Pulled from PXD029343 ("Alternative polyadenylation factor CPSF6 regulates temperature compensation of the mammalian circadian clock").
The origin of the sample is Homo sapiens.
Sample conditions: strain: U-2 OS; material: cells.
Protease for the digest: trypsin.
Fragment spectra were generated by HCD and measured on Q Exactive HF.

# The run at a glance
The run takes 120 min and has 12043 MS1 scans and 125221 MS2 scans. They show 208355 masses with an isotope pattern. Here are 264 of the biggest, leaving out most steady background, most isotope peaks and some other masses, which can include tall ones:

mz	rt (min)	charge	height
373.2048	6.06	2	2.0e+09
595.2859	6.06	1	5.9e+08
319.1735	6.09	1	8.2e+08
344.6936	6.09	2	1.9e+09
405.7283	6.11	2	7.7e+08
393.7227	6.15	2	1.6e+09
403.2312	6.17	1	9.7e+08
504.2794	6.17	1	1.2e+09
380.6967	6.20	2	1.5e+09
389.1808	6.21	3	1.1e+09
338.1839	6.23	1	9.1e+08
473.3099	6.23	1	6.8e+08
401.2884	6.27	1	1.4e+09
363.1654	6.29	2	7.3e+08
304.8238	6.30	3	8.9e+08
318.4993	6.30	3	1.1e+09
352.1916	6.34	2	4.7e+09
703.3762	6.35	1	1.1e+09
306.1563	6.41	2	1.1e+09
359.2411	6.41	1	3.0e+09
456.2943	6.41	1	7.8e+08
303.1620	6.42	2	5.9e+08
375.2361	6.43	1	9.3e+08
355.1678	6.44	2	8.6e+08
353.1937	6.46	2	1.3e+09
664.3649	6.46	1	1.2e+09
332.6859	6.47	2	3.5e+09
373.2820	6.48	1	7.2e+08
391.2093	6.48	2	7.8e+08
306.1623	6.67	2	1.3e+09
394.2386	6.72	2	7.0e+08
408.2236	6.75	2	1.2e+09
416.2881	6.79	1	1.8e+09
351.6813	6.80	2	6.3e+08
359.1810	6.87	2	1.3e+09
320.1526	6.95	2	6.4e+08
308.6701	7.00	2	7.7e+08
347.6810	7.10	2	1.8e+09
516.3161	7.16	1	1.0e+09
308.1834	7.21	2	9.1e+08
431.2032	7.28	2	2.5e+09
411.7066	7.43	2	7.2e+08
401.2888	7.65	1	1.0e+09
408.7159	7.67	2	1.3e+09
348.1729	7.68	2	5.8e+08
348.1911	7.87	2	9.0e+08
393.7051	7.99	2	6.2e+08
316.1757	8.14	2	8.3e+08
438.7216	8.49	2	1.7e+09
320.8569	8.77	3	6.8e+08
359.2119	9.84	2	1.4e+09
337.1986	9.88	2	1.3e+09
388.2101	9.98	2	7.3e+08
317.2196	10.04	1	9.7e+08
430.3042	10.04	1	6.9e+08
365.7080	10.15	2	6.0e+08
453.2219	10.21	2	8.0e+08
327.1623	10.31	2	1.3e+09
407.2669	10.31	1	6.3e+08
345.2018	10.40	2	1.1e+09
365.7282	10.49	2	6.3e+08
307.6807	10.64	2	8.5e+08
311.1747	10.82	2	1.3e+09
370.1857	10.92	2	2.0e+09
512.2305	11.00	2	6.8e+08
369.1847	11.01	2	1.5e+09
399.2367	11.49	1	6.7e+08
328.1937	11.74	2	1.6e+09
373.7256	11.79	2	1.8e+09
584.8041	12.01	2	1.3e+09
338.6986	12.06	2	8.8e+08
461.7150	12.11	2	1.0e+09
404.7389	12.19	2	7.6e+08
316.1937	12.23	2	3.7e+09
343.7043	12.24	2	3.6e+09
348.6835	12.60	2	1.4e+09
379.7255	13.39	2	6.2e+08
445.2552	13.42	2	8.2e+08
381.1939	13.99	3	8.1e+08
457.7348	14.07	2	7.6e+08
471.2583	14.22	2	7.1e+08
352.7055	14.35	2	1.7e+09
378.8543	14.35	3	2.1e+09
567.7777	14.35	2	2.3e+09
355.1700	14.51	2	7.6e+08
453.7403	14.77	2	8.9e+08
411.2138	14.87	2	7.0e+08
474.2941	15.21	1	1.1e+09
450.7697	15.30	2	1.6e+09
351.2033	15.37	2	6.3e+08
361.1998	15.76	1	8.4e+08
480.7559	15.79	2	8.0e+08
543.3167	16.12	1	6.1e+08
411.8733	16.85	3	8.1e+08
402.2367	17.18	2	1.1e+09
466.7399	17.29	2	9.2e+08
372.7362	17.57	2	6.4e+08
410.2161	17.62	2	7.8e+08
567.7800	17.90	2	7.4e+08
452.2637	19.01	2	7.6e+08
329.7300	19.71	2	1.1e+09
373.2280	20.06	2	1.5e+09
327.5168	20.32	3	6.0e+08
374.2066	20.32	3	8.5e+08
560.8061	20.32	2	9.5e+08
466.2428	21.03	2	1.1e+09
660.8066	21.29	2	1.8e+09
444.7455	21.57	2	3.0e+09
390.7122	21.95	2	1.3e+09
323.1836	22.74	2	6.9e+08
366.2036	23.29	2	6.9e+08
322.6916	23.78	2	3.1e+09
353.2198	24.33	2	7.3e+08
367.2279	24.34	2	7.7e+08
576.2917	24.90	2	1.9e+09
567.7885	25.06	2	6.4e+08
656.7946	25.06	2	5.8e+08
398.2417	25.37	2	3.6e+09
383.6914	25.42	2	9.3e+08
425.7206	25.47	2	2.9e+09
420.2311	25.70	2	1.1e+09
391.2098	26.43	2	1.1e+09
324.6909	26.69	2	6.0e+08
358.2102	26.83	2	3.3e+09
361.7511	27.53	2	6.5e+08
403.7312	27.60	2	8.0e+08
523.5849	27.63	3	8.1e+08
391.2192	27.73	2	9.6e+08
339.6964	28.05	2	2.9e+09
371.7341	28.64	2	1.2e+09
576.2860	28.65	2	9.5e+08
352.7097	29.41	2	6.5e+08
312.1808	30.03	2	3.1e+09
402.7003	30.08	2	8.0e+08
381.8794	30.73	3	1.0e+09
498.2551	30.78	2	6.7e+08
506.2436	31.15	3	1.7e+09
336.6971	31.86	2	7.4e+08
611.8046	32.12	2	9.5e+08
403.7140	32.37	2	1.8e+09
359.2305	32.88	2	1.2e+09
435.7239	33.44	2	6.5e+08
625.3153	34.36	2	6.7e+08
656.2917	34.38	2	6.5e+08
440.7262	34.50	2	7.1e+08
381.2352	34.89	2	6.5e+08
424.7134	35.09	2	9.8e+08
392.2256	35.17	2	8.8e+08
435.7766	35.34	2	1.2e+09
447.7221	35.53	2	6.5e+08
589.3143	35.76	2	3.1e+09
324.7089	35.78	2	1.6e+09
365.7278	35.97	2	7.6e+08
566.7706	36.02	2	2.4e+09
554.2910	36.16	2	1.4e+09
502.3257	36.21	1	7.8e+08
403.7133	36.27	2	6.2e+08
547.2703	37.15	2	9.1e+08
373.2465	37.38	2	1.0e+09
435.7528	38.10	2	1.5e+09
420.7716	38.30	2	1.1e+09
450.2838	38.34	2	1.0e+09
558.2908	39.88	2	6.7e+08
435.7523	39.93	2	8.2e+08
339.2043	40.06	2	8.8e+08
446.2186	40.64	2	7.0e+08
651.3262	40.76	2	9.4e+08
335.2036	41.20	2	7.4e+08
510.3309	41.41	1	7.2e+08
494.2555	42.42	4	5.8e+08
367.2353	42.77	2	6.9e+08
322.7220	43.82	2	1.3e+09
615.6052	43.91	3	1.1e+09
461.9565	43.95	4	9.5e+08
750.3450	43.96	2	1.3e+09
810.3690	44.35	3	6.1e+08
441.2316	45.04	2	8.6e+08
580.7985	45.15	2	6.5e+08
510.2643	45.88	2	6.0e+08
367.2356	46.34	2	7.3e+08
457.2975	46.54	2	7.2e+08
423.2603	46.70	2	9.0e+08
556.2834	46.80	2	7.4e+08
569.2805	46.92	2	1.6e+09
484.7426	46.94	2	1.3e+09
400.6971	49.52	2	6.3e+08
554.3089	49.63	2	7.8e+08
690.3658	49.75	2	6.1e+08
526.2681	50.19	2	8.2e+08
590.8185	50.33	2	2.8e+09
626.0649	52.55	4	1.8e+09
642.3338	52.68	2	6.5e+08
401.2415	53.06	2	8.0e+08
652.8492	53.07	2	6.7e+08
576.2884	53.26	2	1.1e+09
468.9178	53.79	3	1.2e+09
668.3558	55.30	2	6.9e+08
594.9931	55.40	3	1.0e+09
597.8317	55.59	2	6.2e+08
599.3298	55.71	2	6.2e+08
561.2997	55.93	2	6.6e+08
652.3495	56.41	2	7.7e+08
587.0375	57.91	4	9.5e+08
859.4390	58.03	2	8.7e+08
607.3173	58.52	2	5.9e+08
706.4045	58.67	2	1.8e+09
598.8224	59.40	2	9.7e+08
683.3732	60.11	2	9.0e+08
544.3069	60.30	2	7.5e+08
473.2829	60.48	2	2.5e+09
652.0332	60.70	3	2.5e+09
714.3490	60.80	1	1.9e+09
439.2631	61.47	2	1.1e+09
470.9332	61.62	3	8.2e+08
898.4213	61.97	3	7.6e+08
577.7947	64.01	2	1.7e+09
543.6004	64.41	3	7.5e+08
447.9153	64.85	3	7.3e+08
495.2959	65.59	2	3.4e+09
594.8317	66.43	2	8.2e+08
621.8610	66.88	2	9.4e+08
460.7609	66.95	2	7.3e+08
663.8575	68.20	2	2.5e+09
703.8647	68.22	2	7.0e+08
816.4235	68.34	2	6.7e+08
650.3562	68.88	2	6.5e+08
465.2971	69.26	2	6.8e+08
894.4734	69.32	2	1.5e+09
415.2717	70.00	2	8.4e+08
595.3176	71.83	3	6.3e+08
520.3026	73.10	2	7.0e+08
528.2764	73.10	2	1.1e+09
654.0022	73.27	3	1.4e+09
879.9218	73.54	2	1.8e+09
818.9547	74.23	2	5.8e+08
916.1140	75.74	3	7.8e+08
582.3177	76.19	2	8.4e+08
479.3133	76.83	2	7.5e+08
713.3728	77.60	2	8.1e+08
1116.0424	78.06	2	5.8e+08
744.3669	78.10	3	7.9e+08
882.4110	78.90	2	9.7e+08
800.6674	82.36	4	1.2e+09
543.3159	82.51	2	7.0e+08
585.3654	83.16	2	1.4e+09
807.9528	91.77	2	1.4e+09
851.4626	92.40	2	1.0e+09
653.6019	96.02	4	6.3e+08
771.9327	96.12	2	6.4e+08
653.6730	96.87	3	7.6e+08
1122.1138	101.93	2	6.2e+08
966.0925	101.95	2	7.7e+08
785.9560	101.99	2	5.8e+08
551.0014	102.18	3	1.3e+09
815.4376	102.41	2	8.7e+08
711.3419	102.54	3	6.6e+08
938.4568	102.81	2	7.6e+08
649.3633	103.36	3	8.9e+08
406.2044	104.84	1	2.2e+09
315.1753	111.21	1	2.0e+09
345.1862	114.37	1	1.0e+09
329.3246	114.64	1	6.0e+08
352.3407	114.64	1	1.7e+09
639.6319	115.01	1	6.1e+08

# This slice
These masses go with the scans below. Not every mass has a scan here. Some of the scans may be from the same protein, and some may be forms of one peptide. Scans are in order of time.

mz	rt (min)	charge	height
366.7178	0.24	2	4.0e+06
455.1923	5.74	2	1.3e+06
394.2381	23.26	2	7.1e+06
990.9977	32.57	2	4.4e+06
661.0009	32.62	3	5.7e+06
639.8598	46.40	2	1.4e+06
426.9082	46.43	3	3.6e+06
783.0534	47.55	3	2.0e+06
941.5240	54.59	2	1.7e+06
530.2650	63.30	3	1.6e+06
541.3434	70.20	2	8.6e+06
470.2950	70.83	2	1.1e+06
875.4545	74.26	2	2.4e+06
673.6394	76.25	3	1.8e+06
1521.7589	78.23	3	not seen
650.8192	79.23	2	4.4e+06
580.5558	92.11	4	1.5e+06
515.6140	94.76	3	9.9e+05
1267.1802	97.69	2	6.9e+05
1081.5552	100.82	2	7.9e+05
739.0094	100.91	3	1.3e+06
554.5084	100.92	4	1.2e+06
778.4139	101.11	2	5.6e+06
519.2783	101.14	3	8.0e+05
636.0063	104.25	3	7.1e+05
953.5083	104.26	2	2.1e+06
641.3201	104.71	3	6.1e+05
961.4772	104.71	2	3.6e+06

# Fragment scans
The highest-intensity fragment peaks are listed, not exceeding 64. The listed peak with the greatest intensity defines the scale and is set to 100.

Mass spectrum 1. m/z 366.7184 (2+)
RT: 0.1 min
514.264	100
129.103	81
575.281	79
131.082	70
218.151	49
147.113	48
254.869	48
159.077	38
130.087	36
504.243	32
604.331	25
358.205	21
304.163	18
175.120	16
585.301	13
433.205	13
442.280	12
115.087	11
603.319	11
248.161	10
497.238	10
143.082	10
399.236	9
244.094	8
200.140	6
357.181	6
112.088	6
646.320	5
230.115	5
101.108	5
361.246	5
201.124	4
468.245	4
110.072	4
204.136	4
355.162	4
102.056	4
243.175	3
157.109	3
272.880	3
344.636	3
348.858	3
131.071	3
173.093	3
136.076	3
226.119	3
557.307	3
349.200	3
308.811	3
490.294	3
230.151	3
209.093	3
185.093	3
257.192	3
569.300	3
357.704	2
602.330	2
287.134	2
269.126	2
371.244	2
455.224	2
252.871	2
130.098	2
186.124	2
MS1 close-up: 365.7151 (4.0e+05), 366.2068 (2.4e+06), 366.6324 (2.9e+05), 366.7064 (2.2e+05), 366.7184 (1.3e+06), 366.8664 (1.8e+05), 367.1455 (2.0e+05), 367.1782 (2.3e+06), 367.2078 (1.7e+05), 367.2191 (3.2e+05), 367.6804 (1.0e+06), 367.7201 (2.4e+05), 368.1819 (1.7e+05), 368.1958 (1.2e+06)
Interpreted peaks: 147.113 -> y1, 361.246 -> y3, 490.294 -> y4, 604.331 -> y6, 186.124 -> b2, 129.103 -> y1-H2O, 130.087 -> y1-NH3, 226.119 -> b3-NH3, 355.162 -> b4-NH3, 455.224 -> b5-H2O, 569.300 -> b6-NH3, 101.108 -> a1, 358.205 -> parent-NH3²⁺, 102.056 -> imm. E
Best match: KGGETIK
Certainty: 90%
Next best: KGGETLK - 5%
The I/L forms fit the peaks equally well.
Likely co-fragmented peptide: SAAAEER (2+), giving 159.077 -> b2, 175.120 -> y1, 230.115 -> b3, 304.163 -> y2, 433.205 -> y3, 504.243 -> y4, 575.281 -> y5, 646.320 -> y6

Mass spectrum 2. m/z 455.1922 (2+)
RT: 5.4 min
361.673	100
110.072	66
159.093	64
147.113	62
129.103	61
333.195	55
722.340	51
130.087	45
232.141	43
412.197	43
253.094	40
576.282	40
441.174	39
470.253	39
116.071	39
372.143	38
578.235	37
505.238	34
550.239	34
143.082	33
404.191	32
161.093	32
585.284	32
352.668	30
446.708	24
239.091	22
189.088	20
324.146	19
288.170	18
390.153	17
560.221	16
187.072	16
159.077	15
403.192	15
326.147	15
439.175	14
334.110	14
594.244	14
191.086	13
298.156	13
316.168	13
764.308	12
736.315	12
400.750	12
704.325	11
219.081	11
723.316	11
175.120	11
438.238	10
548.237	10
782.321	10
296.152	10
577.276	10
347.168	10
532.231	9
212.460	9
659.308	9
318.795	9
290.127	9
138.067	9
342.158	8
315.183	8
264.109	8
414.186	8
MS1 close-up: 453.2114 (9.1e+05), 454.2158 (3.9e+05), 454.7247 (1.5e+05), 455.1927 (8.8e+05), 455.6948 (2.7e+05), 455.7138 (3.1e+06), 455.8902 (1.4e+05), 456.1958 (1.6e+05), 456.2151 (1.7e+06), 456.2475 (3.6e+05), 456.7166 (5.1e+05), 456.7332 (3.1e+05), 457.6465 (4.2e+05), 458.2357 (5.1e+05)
Interpreted peaks: 175.120 -> y1, 232.141 -> y2, 347.168 -> y3, 404.191 -> y4, 505.238 -> y5, 576.282 -> y6, 723.316 -> y7, 187.072 -> b2, 334.110 -> b3, 159.077 -> a2
Best match: GEM[Oxidation]ATGN[Deamidated]GR
Certainty: 90%

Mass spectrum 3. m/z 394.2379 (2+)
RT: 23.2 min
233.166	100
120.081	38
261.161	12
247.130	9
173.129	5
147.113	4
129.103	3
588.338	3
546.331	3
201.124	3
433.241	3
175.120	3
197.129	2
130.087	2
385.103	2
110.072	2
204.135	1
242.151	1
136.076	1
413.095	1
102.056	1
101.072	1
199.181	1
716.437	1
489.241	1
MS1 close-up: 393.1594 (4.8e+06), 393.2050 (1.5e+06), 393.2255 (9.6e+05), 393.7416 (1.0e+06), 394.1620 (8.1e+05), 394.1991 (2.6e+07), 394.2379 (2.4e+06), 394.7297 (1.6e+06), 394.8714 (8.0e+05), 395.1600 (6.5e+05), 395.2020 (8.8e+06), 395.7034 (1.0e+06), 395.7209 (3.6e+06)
Interpreted peaks: 147.113 -> y1, 433.241 -> y4, 546.331 -> y5, 716.437 -> y7, 242.151 -> b3, 129.103 -> y1-H2O, 130.087 -> y1-NH3, 201.124 -> y2-NH3, 101.072 -> a2
Best match: AGLLSQAK
Certainty: 90%

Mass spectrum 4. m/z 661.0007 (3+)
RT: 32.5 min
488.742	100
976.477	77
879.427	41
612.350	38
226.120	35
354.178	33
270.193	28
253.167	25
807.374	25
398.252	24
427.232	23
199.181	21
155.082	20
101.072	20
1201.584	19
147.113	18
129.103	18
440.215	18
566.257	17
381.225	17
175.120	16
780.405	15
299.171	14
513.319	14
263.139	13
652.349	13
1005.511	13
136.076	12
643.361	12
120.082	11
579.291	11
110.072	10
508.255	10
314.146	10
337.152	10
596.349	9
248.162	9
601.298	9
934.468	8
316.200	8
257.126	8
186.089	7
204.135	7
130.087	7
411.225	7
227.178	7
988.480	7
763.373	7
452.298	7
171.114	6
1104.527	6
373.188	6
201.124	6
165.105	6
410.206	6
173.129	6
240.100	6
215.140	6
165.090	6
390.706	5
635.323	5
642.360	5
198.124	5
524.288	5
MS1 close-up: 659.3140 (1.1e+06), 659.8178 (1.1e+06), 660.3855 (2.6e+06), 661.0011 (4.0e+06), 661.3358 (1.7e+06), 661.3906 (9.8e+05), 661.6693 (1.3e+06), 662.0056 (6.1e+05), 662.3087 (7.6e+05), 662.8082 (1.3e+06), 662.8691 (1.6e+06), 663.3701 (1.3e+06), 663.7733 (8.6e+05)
Interpreted peaks: 147.113 -> y1, 248.162 -> y2, 411.225 -> y3, 879.427 -> y7, 440.215 -> y7²⁺, 976.477 -> y8, 488.742 -> y8²⁺, 1104.527 -> y10, 1201.584 -> y11, 601.298 -> y11²⁺, 171.114 -> b2, 299.171 -> b3, 427.232 -> b4, 524.288 -> b5, 652.349 -> b6, 780.405 -> b7, 934.468 -> b9, 1005.511 -> b10, 129.103 -> y1-H2O, 130.087 -> y1-NH3, 410.206 -> b4-NH3, 635.323 -> b6-NH3, 763.373 -> b7-NH3, 988.480 -> b10-NH3, 155.082 -> internal PG, 186.089 -> internal GQ, 198.124 -> internal QP-CO, 226.120 -> internal QP, 257.126 -> internal QQ, 314.146 -> internal GQQ, 354.178 -> internal QQP, 508.255 -> internal PQQPG, 566.257 -> internal PPQQD, 579.291 -> internal PQQPGA, 101.072 -> imm. Q, 136.076 -> imm. Y
Best match: IGQQPQQPGAPPQQDYTK
Certainty: 99%

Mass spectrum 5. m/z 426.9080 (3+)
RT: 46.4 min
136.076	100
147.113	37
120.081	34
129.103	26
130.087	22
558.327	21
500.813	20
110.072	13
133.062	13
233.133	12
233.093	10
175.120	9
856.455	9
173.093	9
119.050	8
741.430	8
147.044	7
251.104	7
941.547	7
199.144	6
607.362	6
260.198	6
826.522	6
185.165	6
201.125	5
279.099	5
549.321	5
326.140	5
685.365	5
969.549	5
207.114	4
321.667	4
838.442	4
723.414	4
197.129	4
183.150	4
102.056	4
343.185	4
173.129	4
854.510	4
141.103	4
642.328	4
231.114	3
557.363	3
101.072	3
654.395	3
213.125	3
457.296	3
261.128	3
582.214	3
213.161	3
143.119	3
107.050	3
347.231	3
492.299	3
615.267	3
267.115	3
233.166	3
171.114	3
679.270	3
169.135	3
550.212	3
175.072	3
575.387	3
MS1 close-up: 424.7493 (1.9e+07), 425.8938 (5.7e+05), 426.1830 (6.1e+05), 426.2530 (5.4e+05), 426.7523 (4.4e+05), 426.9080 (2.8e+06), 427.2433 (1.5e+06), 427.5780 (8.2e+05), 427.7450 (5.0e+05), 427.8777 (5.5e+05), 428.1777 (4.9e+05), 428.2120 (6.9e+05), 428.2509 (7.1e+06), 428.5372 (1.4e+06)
Interpreted peaks: 147.113 -> y1, 260.198 -> y2, 347.231 -> y3, 557.363 -> y5, 457.296 -> y8²⁺, 500.813 -> y9²⁺, 558.327 -> y10²⁺, 279.099 -> b2, 129.103 -> y1-H2O, 130.087 -> y1-NH3, 492.299 -> y9-NH3²⁺, 549.321 -> y10-H2O²⁺, 251.104 -> a2, 173.129 -> internal SL-CO, 175.072 -> internal SS, 201.125 -> internal SL, 136.076 -> imm. Y
Best match: YDSSLRPLSIK
Certainty: 99%

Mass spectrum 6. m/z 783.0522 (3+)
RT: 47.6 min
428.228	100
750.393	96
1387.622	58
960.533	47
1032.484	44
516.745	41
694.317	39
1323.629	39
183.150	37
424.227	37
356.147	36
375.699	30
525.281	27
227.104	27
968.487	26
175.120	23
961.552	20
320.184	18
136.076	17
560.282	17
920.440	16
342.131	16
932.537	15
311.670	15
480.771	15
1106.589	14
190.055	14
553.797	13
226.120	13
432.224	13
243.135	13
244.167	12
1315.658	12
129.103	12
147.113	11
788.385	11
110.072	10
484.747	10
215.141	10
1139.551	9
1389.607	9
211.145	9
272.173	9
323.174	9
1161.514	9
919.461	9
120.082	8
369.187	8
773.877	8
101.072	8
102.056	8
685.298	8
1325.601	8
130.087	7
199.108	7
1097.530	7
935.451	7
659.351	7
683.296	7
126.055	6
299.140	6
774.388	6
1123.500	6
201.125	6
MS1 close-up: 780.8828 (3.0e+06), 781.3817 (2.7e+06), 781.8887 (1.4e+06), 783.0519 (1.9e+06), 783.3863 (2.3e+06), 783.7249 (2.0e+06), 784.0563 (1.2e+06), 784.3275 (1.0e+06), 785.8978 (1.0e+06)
Interpreted peaks: 175.120 -> y1, 432.224 -> y4, 560.282 -> y5, 659.351 -> y6, 788.385 -> y7, 1032.484 -> y9, 516.745 -> y9²⁺, 1387.622 -> y12, 694.317 -> y12²⁺, 428.228 -> b4, 525.281 -> b5, 311.670 -> b6²⁺, 750.393 -> b7, 375.699 -> b7²⁺, 424.227 -> b8²⁺, 960.533 -> b9, 480.771 -> b9²⁺, 1315.658 -> b12, 968.487 -> y9-CH4SO, 484.747 -> y9-CH4SO²⁺, 1097.530 -> y10-CH4SO, 1323.629 -> y12-CH4SO, 120.082 -> b2-NH3²⁺, 932.537 -> a9, 183.150 -> internal PL-CO, 199.108 -> internal PE-CO, 211.145 -> internal PL, 226.120 -> internal PQ, 227.104 -> internal PE, 323.174 -> internal PPQ, 356.147 -> internal PEE, 101.072 -> imm. Q, 102.056 -> imm. E
Best match: RVGDPPQPLPEEPM[Oxidation]EVQGAER
Certainty: 99%

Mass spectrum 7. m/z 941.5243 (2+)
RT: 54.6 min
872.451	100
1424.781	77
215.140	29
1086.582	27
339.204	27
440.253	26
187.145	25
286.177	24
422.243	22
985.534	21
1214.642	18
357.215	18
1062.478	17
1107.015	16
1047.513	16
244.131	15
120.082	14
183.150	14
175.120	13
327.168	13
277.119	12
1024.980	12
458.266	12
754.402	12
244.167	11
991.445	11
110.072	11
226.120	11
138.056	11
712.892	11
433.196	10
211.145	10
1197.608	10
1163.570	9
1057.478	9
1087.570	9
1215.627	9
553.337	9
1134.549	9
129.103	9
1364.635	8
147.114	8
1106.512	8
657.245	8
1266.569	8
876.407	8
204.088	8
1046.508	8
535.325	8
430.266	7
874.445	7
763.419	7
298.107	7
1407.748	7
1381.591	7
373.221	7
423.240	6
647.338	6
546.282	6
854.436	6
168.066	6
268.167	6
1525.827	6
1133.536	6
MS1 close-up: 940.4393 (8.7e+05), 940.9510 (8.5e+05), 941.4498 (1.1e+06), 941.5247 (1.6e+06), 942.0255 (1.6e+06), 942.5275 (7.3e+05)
Interpreted peaks: 147.114 -> y1, 244.167 -> y2, 647.338 -> y6, 872.451 -> y8, 985.534 -> y9, 1086.582 -> y10, 1214.642 -> y11, 1424.781 -> y13, 712.892 -> y13²⁺, 1525.827 -> y14, 763.419 -> y14²⁺, 215.140 -> b2, 286.177 -> b3, 357.215 -> b4, 458.266 -> b5, 129.103 -> y1-H2O, 854.436 -> y8-H2O, 1197.608 -> y11-NH3, 1407.748 -> y13-NH3, 268.167 -> b3-H2O, 339.204 -> b4-H2O, 440.253 -> b5-H2O, 187.145 -> a2, 430.266 -> a5, 183.150 -> internal PI-CO, 211.145 -> internal PI, 226.120 -> internal PQ, 244.131 -> internal AAT, 553.337 -> internal PIQTL
Best match: TIAATPIQTLPQSQSTPK
Certainty: 99%

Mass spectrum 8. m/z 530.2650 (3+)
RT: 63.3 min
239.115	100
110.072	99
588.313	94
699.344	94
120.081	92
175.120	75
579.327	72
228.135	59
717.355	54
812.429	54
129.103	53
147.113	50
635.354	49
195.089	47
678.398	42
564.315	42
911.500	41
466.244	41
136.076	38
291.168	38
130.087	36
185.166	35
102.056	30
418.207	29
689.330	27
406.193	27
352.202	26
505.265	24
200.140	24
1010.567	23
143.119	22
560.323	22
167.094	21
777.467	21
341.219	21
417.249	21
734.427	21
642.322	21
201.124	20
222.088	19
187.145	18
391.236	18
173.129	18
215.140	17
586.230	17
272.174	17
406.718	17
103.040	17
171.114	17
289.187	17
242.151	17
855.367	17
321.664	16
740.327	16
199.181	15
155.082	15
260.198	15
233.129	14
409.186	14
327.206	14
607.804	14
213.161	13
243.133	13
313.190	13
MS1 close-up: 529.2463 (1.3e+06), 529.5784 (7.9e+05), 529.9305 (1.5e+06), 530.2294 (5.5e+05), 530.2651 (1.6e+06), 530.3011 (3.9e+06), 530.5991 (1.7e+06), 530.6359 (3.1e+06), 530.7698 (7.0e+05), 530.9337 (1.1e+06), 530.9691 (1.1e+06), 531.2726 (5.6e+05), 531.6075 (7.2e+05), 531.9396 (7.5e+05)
Interpreted peaks: 175.120 -> y1, 417.249 -> y3, 564.315 -> y4, 635.354 -> y5, 734.427 -> y6, 586.230 -> b5, 855.367 -> b8, 242.151 -> internal AVA, 102.056 -> imm. E, 110.072 -> imm. H, 120.081 -> imm. F
Best match: DHM[Oxidation]VSPTAVAFLER
Certainty: 90%

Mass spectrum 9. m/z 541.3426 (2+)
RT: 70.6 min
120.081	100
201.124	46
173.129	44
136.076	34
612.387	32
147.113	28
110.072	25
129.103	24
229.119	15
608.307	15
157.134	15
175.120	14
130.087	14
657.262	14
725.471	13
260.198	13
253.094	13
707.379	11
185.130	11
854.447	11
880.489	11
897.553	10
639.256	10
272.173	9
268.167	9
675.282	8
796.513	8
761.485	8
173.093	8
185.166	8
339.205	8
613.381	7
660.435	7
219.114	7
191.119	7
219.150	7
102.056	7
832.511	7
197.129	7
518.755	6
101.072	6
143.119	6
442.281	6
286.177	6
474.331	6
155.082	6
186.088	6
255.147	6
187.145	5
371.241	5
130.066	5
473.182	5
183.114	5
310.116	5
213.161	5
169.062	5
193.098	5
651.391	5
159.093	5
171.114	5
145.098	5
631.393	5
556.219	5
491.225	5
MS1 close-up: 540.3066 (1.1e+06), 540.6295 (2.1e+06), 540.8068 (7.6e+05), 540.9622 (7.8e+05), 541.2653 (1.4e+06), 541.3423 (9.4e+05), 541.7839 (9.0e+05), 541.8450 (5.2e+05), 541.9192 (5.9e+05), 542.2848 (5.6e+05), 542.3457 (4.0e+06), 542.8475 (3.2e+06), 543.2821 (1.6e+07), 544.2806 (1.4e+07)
Interpreted peaks: 175.120 -> y1, 272.173 -> y2, 371.241 -> y3, 442.281 -> y4, 612.387 -> y6, 725.471 -> y7, 796.513 -> y8, 897.553 -> y9, 185.130 -> b2, 286.177 -> b3, 255.147 -> y2-NH3, 268.167 -> b3-H2O, 339.205 -> b4-H2O, 157.134 -> a2
Best match: ALTALGLAVPR
Certainty: 99%

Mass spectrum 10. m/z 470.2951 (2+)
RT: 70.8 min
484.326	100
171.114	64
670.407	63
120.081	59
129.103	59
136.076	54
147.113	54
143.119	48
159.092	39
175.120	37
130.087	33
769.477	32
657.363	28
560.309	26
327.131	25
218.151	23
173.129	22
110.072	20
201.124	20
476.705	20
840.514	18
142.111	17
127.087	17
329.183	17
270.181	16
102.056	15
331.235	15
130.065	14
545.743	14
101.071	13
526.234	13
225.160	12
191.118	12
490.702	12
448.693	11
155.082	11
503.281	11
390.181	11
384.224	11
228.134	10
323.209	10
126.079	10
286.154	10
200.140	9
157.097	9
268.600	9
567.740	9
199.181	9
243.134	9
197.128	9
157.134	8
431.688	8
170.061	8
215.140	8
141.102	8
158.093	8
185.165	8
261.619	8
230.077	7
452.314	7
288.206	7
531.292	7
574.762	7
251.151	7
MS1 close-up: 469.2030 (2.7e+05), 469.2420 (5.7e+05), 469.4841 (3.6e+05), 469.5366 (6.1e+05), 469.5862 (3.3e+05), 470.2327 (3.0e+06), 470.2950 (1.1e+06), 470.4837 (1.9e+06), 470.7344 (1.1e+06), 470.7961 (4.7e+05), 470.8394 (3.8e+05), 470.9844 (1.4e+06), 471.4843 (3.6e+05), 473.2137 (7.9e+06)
Interpreted peaks: 175.120 -> y1, 288.206 -> y2, 484.326 -> y4, 670.407 -> y5, 769.477 -> y6, 840.514 -> y7, 171.114 -> b2, 270.181 -> b3, 158.093 -> y1-NH3, 143.119 -> a2, 159.092 -> imm. W
Best match: VAVWPVLR
Certainty: 90%

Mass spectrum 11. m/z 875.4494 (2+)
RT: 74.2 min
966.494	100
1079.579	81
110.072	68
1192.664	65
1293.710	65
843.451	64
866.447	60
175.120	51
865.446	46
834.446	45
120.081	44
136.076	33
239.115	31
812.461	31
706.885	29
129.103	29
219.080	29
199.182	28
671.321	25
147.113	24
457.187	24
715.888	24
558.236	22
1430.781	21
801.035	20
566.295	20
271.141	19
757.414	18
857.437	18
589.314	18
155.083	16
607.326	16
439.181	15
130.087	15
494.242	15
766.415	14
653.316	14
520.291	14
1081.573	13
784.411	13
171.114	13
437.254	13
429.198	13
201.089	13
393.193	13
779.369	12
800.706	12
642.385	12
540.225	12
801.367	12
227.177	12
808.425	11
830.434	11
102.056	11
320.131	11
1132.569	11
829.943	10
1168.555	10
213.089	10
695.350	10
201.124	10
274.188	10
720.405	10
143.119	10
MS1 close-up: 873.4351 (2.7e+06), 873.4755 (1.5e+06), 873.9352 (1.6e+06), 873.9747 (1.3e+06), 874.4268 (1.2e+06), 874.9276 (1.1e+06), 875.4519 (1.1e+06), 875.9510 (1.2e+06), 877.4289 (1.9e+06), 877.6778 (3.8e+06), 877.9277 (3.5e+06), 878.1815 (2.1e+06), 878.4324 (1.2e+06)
Interpreted peaks: 175.120 -> y1, 274.188 -> y2, 437.254 -> y3, 566.295 -> y4, 808.425 -> y6, 865.446 -> y7, 966.494 -> y8, 1079.579 -> y9, 1192.664 -> y10, 1293.710 -> y11, 1430.781 -> y12, 715.888 -> y12²⁺, 766.415 -> y13²⁺, 219.080 -> b2, 320.131 -> b3, 457.187 -> b4, 558.236 -> b5, 671.321 -> b6, 784.411 -> b7, 706.885 -> y12-H2O²⁺, 757.414 -> y13-H2O²⁺, 155.083 -> b2-CH4SO, 393.193 -> b4-CH4SO, 439.181 -> b4-H2O, 494.242 -> b5-CH4SO, 540.225 -> b5-H2O, 607.326 -> b6-CH4SO, 653.316 -> b6-H2O, 720.405 -> b7-CH4SO, 843.451 -> parent-CH4SO²⁺, 866.447 -> parent-H2O²⁺, 143.119 -> internal GL-CO, 171.114 -> internal GL, 199.182 -> internal LI-CO, 227.177 -> internal LI, 239.115 -> internal TH, 429.198 -> internal GLEE, 102.056 -> imm. E, 110.072 -> imm. H, 136.076 -> imm. Y
Best match: M[Oxidation]ATHTLITGLEEYVR
Certainty: 99%

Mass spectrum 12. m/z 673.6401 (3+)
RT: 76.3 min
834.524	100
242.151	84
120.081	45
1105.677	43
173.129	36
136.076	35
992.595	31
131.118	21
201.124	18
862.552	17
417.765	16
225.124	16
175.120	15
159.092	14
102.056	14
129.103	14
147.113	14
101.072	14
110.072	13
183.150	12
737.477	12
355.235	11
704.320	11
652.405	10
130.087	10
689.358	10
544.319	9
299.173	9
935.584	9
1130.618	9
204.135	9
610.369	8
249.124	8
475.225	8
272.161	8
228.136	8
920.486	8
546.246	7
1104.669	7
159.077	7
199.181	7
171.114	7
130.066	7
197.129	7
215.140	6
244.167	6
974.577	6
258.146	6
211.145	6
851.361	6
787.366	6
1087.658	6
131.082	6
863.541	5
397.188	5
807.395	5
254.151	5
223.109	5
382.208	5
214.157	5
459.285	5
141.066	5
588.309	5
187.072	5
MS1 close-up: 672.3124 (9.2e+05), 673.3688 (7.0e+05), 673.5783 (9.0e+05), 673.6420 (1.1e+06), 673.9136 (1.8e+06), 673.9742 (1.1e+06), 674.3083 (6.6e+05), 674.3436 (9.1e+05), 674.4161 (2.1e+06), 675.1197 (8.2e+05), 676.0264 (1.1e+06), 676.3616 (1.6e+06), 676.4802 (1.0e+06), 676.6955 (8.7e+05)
Interpreted peaks: 147.113 -> y1, 204.135 -> y2, 704.320 -> y7, 851.361 -> y8, 201.124 -> b2, 129.103 -> y1-H2O, 130.087 -> y1-NH3, 787.366 -> y8-CH4SO, 173.129 -> a2, 101.072 -> imm. Q, 102.056 -> imm. E, 120.081 -> imm. F, 136.076 -> imm. Y, 159.092 -> imm. W
Best match: SLYGGFVEWQM[Oxidation]GEQADGK selected as M+1
Certainty: 65%

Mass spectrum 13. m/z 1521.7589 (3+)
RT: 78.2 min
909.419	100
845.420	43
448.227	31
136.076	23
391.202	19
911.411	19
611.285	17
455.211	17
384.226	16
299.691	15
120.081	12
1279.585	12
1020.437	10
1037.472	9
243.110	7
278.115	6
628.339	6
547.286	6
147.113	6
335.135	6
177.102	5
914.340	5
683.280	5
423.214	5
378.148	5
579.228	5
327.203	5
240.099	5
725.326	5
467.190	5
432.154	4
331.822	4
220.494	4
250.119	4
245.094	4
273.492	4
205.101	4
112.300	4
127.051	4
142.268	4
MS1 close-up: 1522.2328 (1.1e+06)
Interpreted peaks: none
Best match: unknown

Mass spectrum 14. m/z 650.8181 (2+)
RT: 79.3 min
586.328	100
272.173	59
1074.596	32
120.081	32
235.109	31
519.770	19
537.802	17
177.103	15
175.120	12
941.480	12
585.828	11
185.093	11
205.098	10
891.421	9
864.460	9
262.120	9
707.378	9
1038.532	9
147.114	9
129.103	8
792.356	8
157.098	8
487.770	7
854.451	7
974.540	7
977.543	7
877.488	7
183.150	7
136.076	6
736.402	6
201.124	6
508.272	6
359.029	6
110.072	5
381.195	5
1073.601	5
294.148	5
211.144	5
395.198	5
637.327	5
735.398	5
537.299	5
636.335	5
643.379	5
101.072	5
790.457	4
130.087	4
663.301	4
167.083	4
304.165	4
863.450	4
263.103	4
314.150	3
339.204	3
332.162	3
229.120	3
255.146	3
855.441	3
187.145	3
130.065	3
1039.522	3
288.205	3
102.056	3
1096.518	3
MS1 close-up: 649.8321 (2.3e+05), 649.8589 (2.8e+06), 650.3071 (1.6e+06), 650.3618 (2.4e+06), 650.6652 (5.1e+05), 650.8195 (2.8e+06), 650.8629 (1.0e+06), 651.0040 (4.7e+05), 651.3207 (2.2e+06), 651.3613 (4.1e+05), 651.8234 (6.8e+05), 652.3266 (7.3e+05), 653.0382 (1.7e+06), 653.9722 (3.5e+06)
Interpreted peaks: 147.114 -> y1, 294.148 -> y2, 395.198 -> y3, 636.335 -> y5, 707.378 -> y6, 854.451 -> y7, 941.480 -> y8, 1038.532 -> y9, 519.770 -> y9²⁺, 263.103 -> b2, 129.103 -> y1-H2O, 130.087 -> y1-NH3, 643.379 -> y6-CH4SO, 974.540 -> y9-CH4SO, 487.770 -> y9-CH4SO²⁺, 235.109 -> a2, 332.162 -> a3, 101.072 -> imm. Q, 120.081 -> imm. F
Best match: DFPSFAQLTM[Oxidation]K
Certainty: 99%

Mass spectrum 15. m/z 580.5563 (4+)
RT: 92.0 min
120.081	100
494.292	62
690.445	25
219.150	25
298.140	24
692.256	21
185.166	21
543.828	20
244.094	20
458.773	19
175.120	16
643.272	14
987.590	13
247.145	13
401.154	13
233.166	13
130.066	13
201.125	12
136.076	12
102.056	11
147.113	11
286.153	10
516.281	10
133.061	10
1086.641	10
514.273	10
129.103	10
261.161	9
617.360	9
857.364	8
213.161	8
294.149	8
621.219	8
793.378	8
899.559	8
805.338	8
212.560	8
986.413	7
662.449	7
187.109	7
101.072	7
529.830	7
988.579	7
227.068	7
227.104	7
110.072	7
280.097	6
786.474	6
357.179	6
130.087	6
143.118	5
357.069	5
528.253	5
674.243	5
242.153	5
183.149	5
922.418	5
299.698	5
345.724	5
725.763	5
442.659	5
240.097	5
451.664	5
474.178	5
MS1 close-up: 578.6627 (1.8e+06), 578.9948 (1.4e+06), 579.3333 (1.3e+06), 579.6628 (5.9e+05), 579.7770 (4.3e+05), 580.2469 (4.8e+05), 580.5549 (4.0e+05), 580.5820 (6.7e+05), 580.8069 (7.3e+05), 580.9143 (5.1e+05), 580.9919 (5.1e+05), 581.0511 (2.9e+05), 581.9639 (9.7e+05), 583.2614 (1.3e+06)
Interpreted peaks: 147.113 -> y1, 294.149 -> y2, 528.253 -> y4, 643.272 -> y5, 857.364 -> y7, 986.413 -> y8, 690.445 -> b6, 345.724 -> b6²⁺, 458.773 -> b8²⁺, 987.590 -> b9, 494.292 -> b9²⁺, 1086.641 -> b10, 543.828 -> b10²⁺, 617.360 -> b11²⁺, 129.103 -> y1-H2O, 130.087 -> y1-NH3, 793.378 -> y7-CH4SO, 922.418 -> y8-CH4SO, 662.449 -> a6, 219.150 -> internal VF-CO, 227.104 -> internal PE, 247.145 -> internal VF, 298.140 -> internal PEA, 102.056 -> imm. E, 110.072 -> imm. H, 120.081 -> imm. F
Best match: RLHLGIPEAVFVEDVDSFM[Oxidation]K selected as M+1
Certainty: 99%

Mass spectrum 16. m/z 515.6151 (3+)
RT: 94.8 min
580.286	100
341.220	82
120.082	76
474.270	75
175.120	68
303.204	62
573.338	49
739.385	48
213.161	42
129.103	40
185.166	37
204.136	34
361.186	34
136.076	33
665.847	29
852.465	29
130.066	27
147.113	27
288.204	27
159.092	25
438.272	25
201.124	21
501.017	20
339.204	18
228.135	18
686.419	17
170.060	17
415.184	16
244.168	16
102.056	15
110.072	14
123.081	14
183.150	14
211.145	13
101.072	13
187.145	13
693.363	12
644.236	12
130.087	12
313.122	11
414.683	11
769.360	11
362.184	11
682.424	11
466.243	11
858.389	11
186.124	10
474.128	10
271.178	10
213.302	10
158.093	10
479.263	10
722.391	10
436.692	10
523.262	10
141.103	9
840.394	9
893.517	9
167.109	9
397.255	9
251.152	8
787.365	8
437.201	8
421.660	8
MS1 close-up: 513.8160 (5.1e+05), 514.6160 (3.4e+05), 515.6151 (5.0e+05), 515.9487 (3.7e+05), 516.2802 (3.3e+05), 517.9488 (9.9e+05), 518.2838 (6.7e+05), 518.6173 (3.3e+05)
Interpreted peaks: 175.120 -> y1, 466.243 -> y4, 523.262 -> y5, 580.286 -> y6, 693.363 -> y7, 739.385 -> b6, 852.465 -> b7, 158.093 -> y1-NH3, 362.184 -> y3-NH3, 361.186 -> b6-H2O²⁺, 474.270 -> b8-H2O²⁺, 228.135 -> internal IGG, 341.220 -> internal IIGG, 479.263 -> internal HLLD, 110.072 -> imm. H, 120.082 -> imm. F
Best match: M[Oxidation]LHLLDIIGGSFGR
Certainty: 90%
Next best: EWTLEAGALVLADR selected as M+1 - 5%
Another sequence also explains some of the peaks.

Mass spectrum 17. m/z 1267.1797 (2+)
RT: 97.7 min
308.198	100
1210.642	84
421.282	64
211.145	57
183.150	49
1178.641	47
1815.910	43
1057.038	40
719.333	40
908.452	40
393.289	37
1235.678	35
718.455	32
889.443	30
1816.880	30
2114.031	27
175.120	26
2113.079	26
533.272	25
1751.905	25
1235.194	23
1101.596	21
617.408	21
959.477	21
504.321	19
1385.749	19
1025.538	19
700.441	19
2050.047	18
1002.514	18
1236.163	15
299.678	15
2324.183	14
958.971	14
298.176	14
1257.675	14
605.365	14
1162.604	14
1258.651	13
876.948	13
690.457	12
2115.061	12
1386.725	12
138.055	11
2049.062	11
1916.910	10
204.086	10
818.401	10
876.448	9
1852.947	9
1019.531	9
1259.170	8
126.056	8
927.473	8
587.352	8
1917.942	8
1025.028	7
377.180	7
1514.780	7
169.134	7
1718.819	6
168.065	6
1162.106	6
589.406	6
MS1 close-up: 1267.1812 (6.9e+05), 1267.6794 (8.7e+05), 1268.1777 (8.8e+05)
Interpreted peaks: 175.120 -> y1, 377.180 -> y3, 533.272 -> y5, 719.333 -> y7, 818.401 -> y8, 889.443 -> y9, 1002.514 -> y10, 1101.596 -> y11, 1257.675 -> y13, 1385.749 -> y15, 1514.780 -> y16, 1718.819 -> y18, 1815.910 -> y19, 908.452 -> y19²⁺, 958.971 -> y20²⁺, 2113.079 -> y22, 1057.038 -> y22²⁺, 1162.106 -> y24²⁺, 1210.642 -> y25²⁺, 211.145 -> b2, 308.198 -> b3, 421.282 -> b4, 617.408 -> b6, 718.455 -> b7, 1751.905 -> y19-CH4SO, 876.448 -> y19-CH4SO²⁺, 1852.947 -> y20-CH4SO, 2049.062 -> y22-CH4SO, 1178.641 -> y25-CH4SO²⁺, 700.441 -> b7-H2O, 183.150 -> a2, 393.289 -> a4, 589.406 -> a6, 690.457 -> a7, 1258.651 -> parent-NH3²⁺, 298.176 -> internal PVT, 504.321 -> internal PPLPV, 605.365 -> internal PPLPVT, 876.948 -> y19-CH4SO²⁺ 13C, 959.477 -> y20²⁺ 13C, 1162.604 -> y24²⁺ 13C
Best match: LPPLPVTPGM[Oxidation]EGAGVVIAVGEGVSDR
Certainty: 99%

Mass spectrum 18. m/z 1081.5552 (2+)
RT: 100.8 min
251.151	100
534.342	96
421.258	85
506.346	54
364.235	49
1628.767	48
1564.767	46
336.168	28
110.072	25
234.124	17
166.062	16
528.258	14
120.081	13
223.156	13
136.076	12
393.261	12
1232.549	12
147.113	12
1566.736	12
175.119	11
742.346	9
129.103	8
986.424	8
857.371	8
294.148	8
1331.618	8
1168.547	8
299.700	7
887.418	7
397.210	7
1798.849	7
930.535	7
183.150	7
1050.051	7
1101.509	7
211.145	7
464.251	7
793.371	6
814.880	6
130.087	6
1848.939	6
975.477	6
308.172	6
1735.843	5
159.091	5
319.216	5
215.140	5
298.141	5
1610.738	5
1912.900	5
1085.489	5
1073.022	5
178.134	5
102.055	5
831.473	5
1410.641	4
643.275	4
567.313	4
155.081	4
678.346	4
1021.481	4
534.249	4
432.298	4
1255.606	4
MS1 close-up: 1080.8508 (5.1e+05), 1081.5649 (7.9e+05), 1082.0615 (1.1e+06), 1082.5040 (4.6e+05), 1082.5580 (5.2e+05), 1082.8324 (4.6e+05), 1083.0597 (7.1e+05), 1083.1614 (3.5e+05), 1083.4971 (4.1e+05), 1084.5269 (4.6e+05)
Interpreted peaks: 147.113 -> y1, 294.148 -> y2, 528.258 -> y4, 643.275 -> y5, 742.346 -> y6, 857.371 -> y7, 986.424 -> y8, 1085.489 -> y9, 1232.549 -> y10, 1331.618 -> y11, 1628.767 -> y14, 814.880 -> y14²⁺, 1798.849 -> y16, 251.151 -> b2, 364.235 -> b3, 421.258 -> b4, 534.342 -> b5, 831.473 -> b8, 930.535 -> b9, 129.103 -> y1-H2O, 130.087 -> y1-NH3, 464.251 -> y4-CH4SO, 678.346 -> y6-CH4SO, 793.371 -> y7-CH4SO, 1021.481 -> y9-CH4SO, 534.249 -> y9-H2O²⁺, 1168.547 -> y10-CH4SO, 1610.738 -> y14-H2O, 223.156 -> a2, 393.261 -> a4, 506.346 -> a5, 1073.022 -> parent-NH3²⁺, 183.150 -> internal IP-CO, 211.145 -> internal IP, 298.141 -> internal PEA, 308.172 -> internal HLG, 397.210 -> internal GIPE, 102.055 -> imm. E, 110.072 -> imm. H, 120.081 -> imm. F
Best match: LHLGIPEAVFVEDVDSFM[Oxidation]K
Certainty: 99%

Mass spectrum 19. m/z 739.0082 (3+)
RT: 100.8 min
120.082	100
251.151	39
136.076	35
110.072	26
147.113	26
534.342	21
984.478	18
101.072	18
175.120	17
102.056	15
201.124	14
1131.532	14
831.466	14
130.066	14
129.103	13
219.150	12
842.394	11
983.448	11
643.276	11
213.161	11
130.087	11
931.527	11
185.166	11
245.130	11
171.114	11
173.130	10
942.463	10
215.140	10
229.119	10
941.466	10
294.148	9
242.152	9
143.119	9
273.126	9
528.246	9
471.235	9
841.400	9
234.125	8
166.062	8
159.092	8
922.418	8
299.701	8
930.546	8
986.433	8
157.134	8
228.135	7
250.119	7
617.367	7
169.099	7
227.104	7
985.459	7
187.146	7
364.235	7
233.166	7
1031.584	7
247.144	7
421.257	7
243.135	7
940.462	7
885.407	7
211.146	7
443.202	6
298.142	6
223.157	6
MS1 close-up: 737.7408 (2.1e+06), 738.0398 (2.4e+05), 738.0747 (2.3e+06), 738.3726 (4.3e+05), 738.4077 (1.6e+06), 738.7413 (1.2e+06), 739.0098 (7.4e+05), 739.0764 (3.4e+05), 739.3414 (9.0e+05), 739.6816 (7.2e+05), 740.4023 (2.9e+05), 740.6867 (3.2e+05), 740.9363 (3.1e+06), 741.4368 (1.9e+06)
Compared with scan 18, the neutral mass is about 52.91 Da heavier. Recurring here: that scan's b2, b3, b4, b5, y1, y2, y4 and y5. Shifted by that mass: scan 18's b9 to 983.448.
Interpreted peaks: 147.113 -> y1, 294.148 -> y2, 528.246 -> y4, 643.276 -> y5, 251.151 -> b2, 364.235 -> b3, 421.257 -> b4, 534.342 -> b5, 983.448 -> b9, 129.103 -> y1-H2O, 130.087 -> y1-NH3, 922.418 -> y8-CH4SO, 223.157 -> a2, 102.056 -> imm. E, 110.072 -> imm. H, 120.082 -> imm. F
Best match: LHLGIPEAVFVEDVDSFM[Oxidation]K + an iron(III) ion in place of three protons (+52.911 Da) (site open)
Certainty: 90%

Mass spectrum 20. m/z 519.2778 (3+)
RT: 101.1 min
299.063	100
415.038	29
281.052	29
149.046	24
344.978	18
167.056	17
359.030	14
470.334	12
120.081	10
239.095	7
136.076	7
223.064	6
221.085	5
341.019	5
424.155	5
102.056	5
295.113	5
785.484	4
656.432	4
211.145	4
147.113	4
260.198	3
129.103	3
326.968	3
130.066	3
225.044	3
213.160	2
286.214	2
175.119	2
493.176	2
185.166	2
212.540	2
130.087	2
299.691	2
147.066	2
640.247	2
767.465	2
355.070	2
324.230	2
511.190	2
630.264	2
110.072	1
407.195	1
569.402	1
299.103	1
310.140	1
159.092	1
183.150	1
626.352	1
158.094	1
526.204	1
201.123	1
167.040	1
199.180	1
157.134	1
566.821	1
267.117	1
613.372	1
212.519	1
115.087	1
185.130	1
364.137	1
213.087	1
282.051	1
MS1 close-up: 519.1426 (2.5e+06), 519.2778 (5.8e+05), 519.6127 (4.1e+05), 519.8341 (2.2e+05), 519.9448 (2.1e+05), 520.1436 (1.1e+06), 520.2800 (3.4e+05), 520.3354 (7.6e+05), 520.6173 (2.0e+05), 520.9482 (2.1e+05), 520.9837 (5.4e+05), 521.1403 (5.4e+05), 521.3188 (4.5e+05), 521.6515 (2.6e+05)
Interpreted peaks: 147.113 -> y1, 260.198 -> y2, 470.334 -> y4, 569.402 -> y5, 656.432 -> y6, 785.484 -> y7, 295.113 -> b2, 424.155 -> b3, 511.190 -> b4, 129.103 -> y1-H2O, 130.087 -> y1-NH3, 767.465 -> y7-H2O, 493.176 -> b4-H2O, 640.247 -> b5-H2O, 267.117 -> a2, 102.056 -> imm. E, 120.081 -> imm. F
Best match: M[Oxidation]FESFIESVPLLK
Certainty: 99%

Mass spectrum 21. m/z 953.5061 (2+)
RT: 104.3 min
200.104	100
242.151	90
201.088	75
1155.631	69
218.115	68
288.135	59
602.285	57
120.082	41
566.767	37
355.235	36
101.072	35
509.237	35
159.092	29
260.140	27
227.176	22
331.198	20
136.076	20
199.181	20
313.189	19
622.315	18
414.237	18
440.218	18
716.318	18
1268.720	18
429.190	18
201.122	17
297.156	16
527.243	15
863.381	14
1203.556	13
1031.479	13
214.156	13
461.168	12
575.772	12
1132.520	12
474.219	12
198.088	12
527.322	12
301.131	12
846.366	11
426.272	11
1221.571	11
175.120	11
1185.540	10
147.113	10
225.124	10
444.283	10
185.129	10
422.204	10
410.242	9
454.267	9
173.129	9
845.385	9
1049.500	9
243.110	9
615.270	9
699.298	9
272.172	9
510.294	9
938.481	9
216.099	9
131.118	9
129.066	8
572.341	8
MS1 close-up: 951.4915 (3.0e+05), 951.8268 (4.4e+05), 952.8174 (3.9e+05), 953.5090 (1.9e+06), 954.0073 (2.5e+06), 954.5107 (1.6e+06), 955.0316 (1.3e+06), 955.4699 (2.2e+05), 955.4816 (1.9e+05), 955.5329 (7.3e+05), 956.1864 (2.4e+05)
Interpreted peaks: 218.115 -> y2, 331.198 -> y3, 444.283 -> y4, 572.341 -> y5, 288.135 -> b2, 474.219 -> b3, 716.318 -> b5, 863.381 -> b6, 1221.571 -> b10, 200.104 -> y2-H2O, 201.088 -> y2-NH3, 313.189 -> y3-H2O, 426.272 -> y4-H2O, 846.366 -> b6-NH3, 1031.479 -> b8-H2O, 1132.520 -> b9-H2O, 1203.556 -> b10-H2O, 260.140 -> a2, 355.235 -> internal LQL, 414.237 -> internal TALQ, 429.190 -> internal WNQ, 615.270 -> internal WWNQ, 101.072 -> imm. Q, 120.082 -> imm. F, 159.092 -> imm. W
Best match: TWWNQFSVTALQLLQA
Certainty: 99%

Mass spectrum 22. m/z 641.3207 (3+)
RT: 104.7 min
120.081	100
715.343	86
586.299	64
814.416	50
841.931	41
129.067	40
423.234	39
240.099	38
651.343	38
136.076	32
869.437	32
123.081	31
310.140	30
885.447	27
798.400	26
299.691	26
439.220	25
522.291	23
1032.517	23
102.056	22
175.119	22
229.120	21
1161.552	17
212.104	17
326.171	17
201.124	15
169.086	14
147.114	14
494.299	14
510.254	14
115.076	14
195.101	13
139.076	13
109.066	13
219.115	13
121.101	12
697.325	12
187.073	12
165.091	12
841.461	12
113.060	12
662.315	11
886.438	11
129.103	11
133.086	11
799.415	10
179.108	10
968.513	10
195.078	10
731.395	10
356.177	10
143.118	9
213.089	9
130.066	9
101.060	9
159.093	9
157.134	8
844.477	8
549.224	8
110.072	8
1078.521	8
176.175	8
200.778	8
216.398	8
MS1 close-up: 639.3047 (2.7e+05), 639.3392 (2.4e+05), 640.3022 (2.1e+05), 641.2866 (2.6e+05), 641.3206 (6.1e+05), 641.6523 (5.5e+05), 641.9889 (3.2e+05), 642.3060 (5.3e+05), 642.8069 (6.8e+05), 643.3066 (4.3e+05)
Interpreted peaks: 175.119 -> y1, 423.234 -> y3, 586.299 -> y4, 715.343 -> y5, 814.416 -> y6, 885.447 -> y7, 1032.517 -> y8, 1161.552 -> y9, 841.931 -> y14²⁺, 240.099 -> b2, 549.224 -> b5, 662.315 -> b6, 697.325 -> y5-H2O, 212.104 -> a2, 201.124 -> internal DL-CO, 213.089 -> internal PD, 219.115 -> internal FA, 229.120 -> internal DL, 310.140 -> internal PPD, 326.171 -> internal PDL, 522.291 -> internal PPDLV, 102.056 -> imm. E, 120.081 -> imm. F, 136.076 -> imm. Y
Best match: [Gln->pyro-Glu]-QQPPDLVEFAVEYFTR
Certainty: 99%

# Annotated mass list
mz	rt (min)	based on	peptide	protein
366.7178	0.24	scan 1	KGGETIK	KHSRP (or a close relative)
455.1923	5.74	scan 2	GEM[Oxidation]ATGN[Deamidated]GR	VBP1
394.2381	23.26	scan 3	AGLLSQAK	EXOSC6
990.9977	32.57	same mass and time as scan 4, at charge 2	IGQQPQQPGAPPQQDYTK	KHSRP
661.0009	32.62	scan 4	IGQQPQQPGAPPQQDYTK	KHSRP
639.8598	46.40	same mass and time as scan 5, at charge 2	YDSSLRPLSIK	CA13
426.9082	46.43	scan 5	YDSSLRPLSIK	CA13
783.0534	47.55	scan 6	RVGDPPQPLPEEPM[Oxidation]EVQGAER	BAG6
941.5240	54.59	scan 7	TIAATPIQTLPQSQSTPK	POU2F1
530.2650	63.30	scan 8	DHM[Oxidation]VSPTAVAFLER	STX10
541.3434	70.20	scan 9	ALTALGLAVPR	AFG2B
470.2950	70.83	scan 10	VAVWPVLR	AFG2B
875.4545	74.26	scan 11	M[Oxidation]ATHTLITGLEEYVR	BAG6
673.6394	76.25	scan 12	SLYGGFVEWQM[Oxidation]GEQADGK selected as M+1 (uncertain)	MVD, if the peptide is right
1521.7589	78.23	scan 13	not assigned	-
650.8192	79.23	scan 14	DFPSFAQLTM[Oxidation]K	MVD
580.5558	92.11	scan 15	RLHLGIPEAVFVEDVDSFM[Oxidation]K selected as M+1	VBP1
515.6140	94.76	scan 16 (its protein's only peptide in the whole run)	M[Oxidation]LHLLDIIGGSFGR	DYNC2H1 (rests on one peptide)
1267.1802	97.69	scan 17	LPPLPVTPGM[Oxidation]EGAGVVIAVGEGVSDR	VAT1
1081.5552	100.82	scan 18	LHLGIPEAVFVEDVDSFM[Oxidation]K	VBP1
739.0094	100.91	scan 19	LHLGIPEAVFVEDVDSFM[Oxidation]K with an iron(III) ion in place of three protons (+52.911 Da) (unlocalised)	VBP1
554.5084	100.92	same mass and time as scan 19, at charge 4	LHLGIPEAVFVEDVDSFM[Oxidation]K with an iron(III) ion in place of three protons (+52.911 Da); the site is not settled	VBP1
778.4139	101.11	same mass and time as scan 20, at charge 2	M[Oxidation]FESFIESVPLLK	PRKAR2A
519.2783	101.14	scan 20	M[Oxidation]FESFIESVPLLK	PRKAR2A
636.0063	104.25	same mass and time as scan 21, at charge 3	TWWNQFSVTALQLLQA	VAT1
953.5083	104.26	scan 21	TWWNQFSVTALQLLQA	VAT1
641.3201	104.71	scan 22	[Gln->pyro-Glu]-QQPPDLVEFAVEYFTR	PRKAR2A
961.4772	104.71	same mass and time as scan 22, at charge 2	[Gln->pyro-Glu]-QQPPDLVEFAVEYFTR	PRKAR2A

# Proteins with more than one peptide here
- Scans 1 and 4: 2 peptides of Far upstream element-binding protein 2 (KHSRP, Q92945). These scans cover residues 251-257 and 629-646 of its 711 residues. 1 of the peptides could also come from a close relative.
- Scans 2, 15, 18 and 19: 3 peptides of Prefoldin subunit 3 (VBP1, P61758). These scans cover residues 11-39 of its 197 residues.
- Scans 6 and 11: 2 peptides of Large proline-rich protein BAG6 (BAG6, P46379). These scans cover residues 806-820 and 942-962 of its 1132 residues.
- Scans 9 and 10: 2 peptides of ATPase family gene 2 protein homolog B (AFG2B, Q9BVQ7). These scans cover residues 110-117 and 225-235 of its 753 residues.
- Scans 17 and 21: 2 peptides of Synaptic vesicle membrane protein VAT-1 homolog (VAT1, Q99536). These scans cover residues 103-128 and 304-319 of its 393 residues.
- Scans 20 and 22: 2 peptides of cAMP-dependent protein kinase type II-alpha regulatory subunit (PRKAR2A, P13861). These scans cover residues 24-39 and 251-263 of its 404 residues.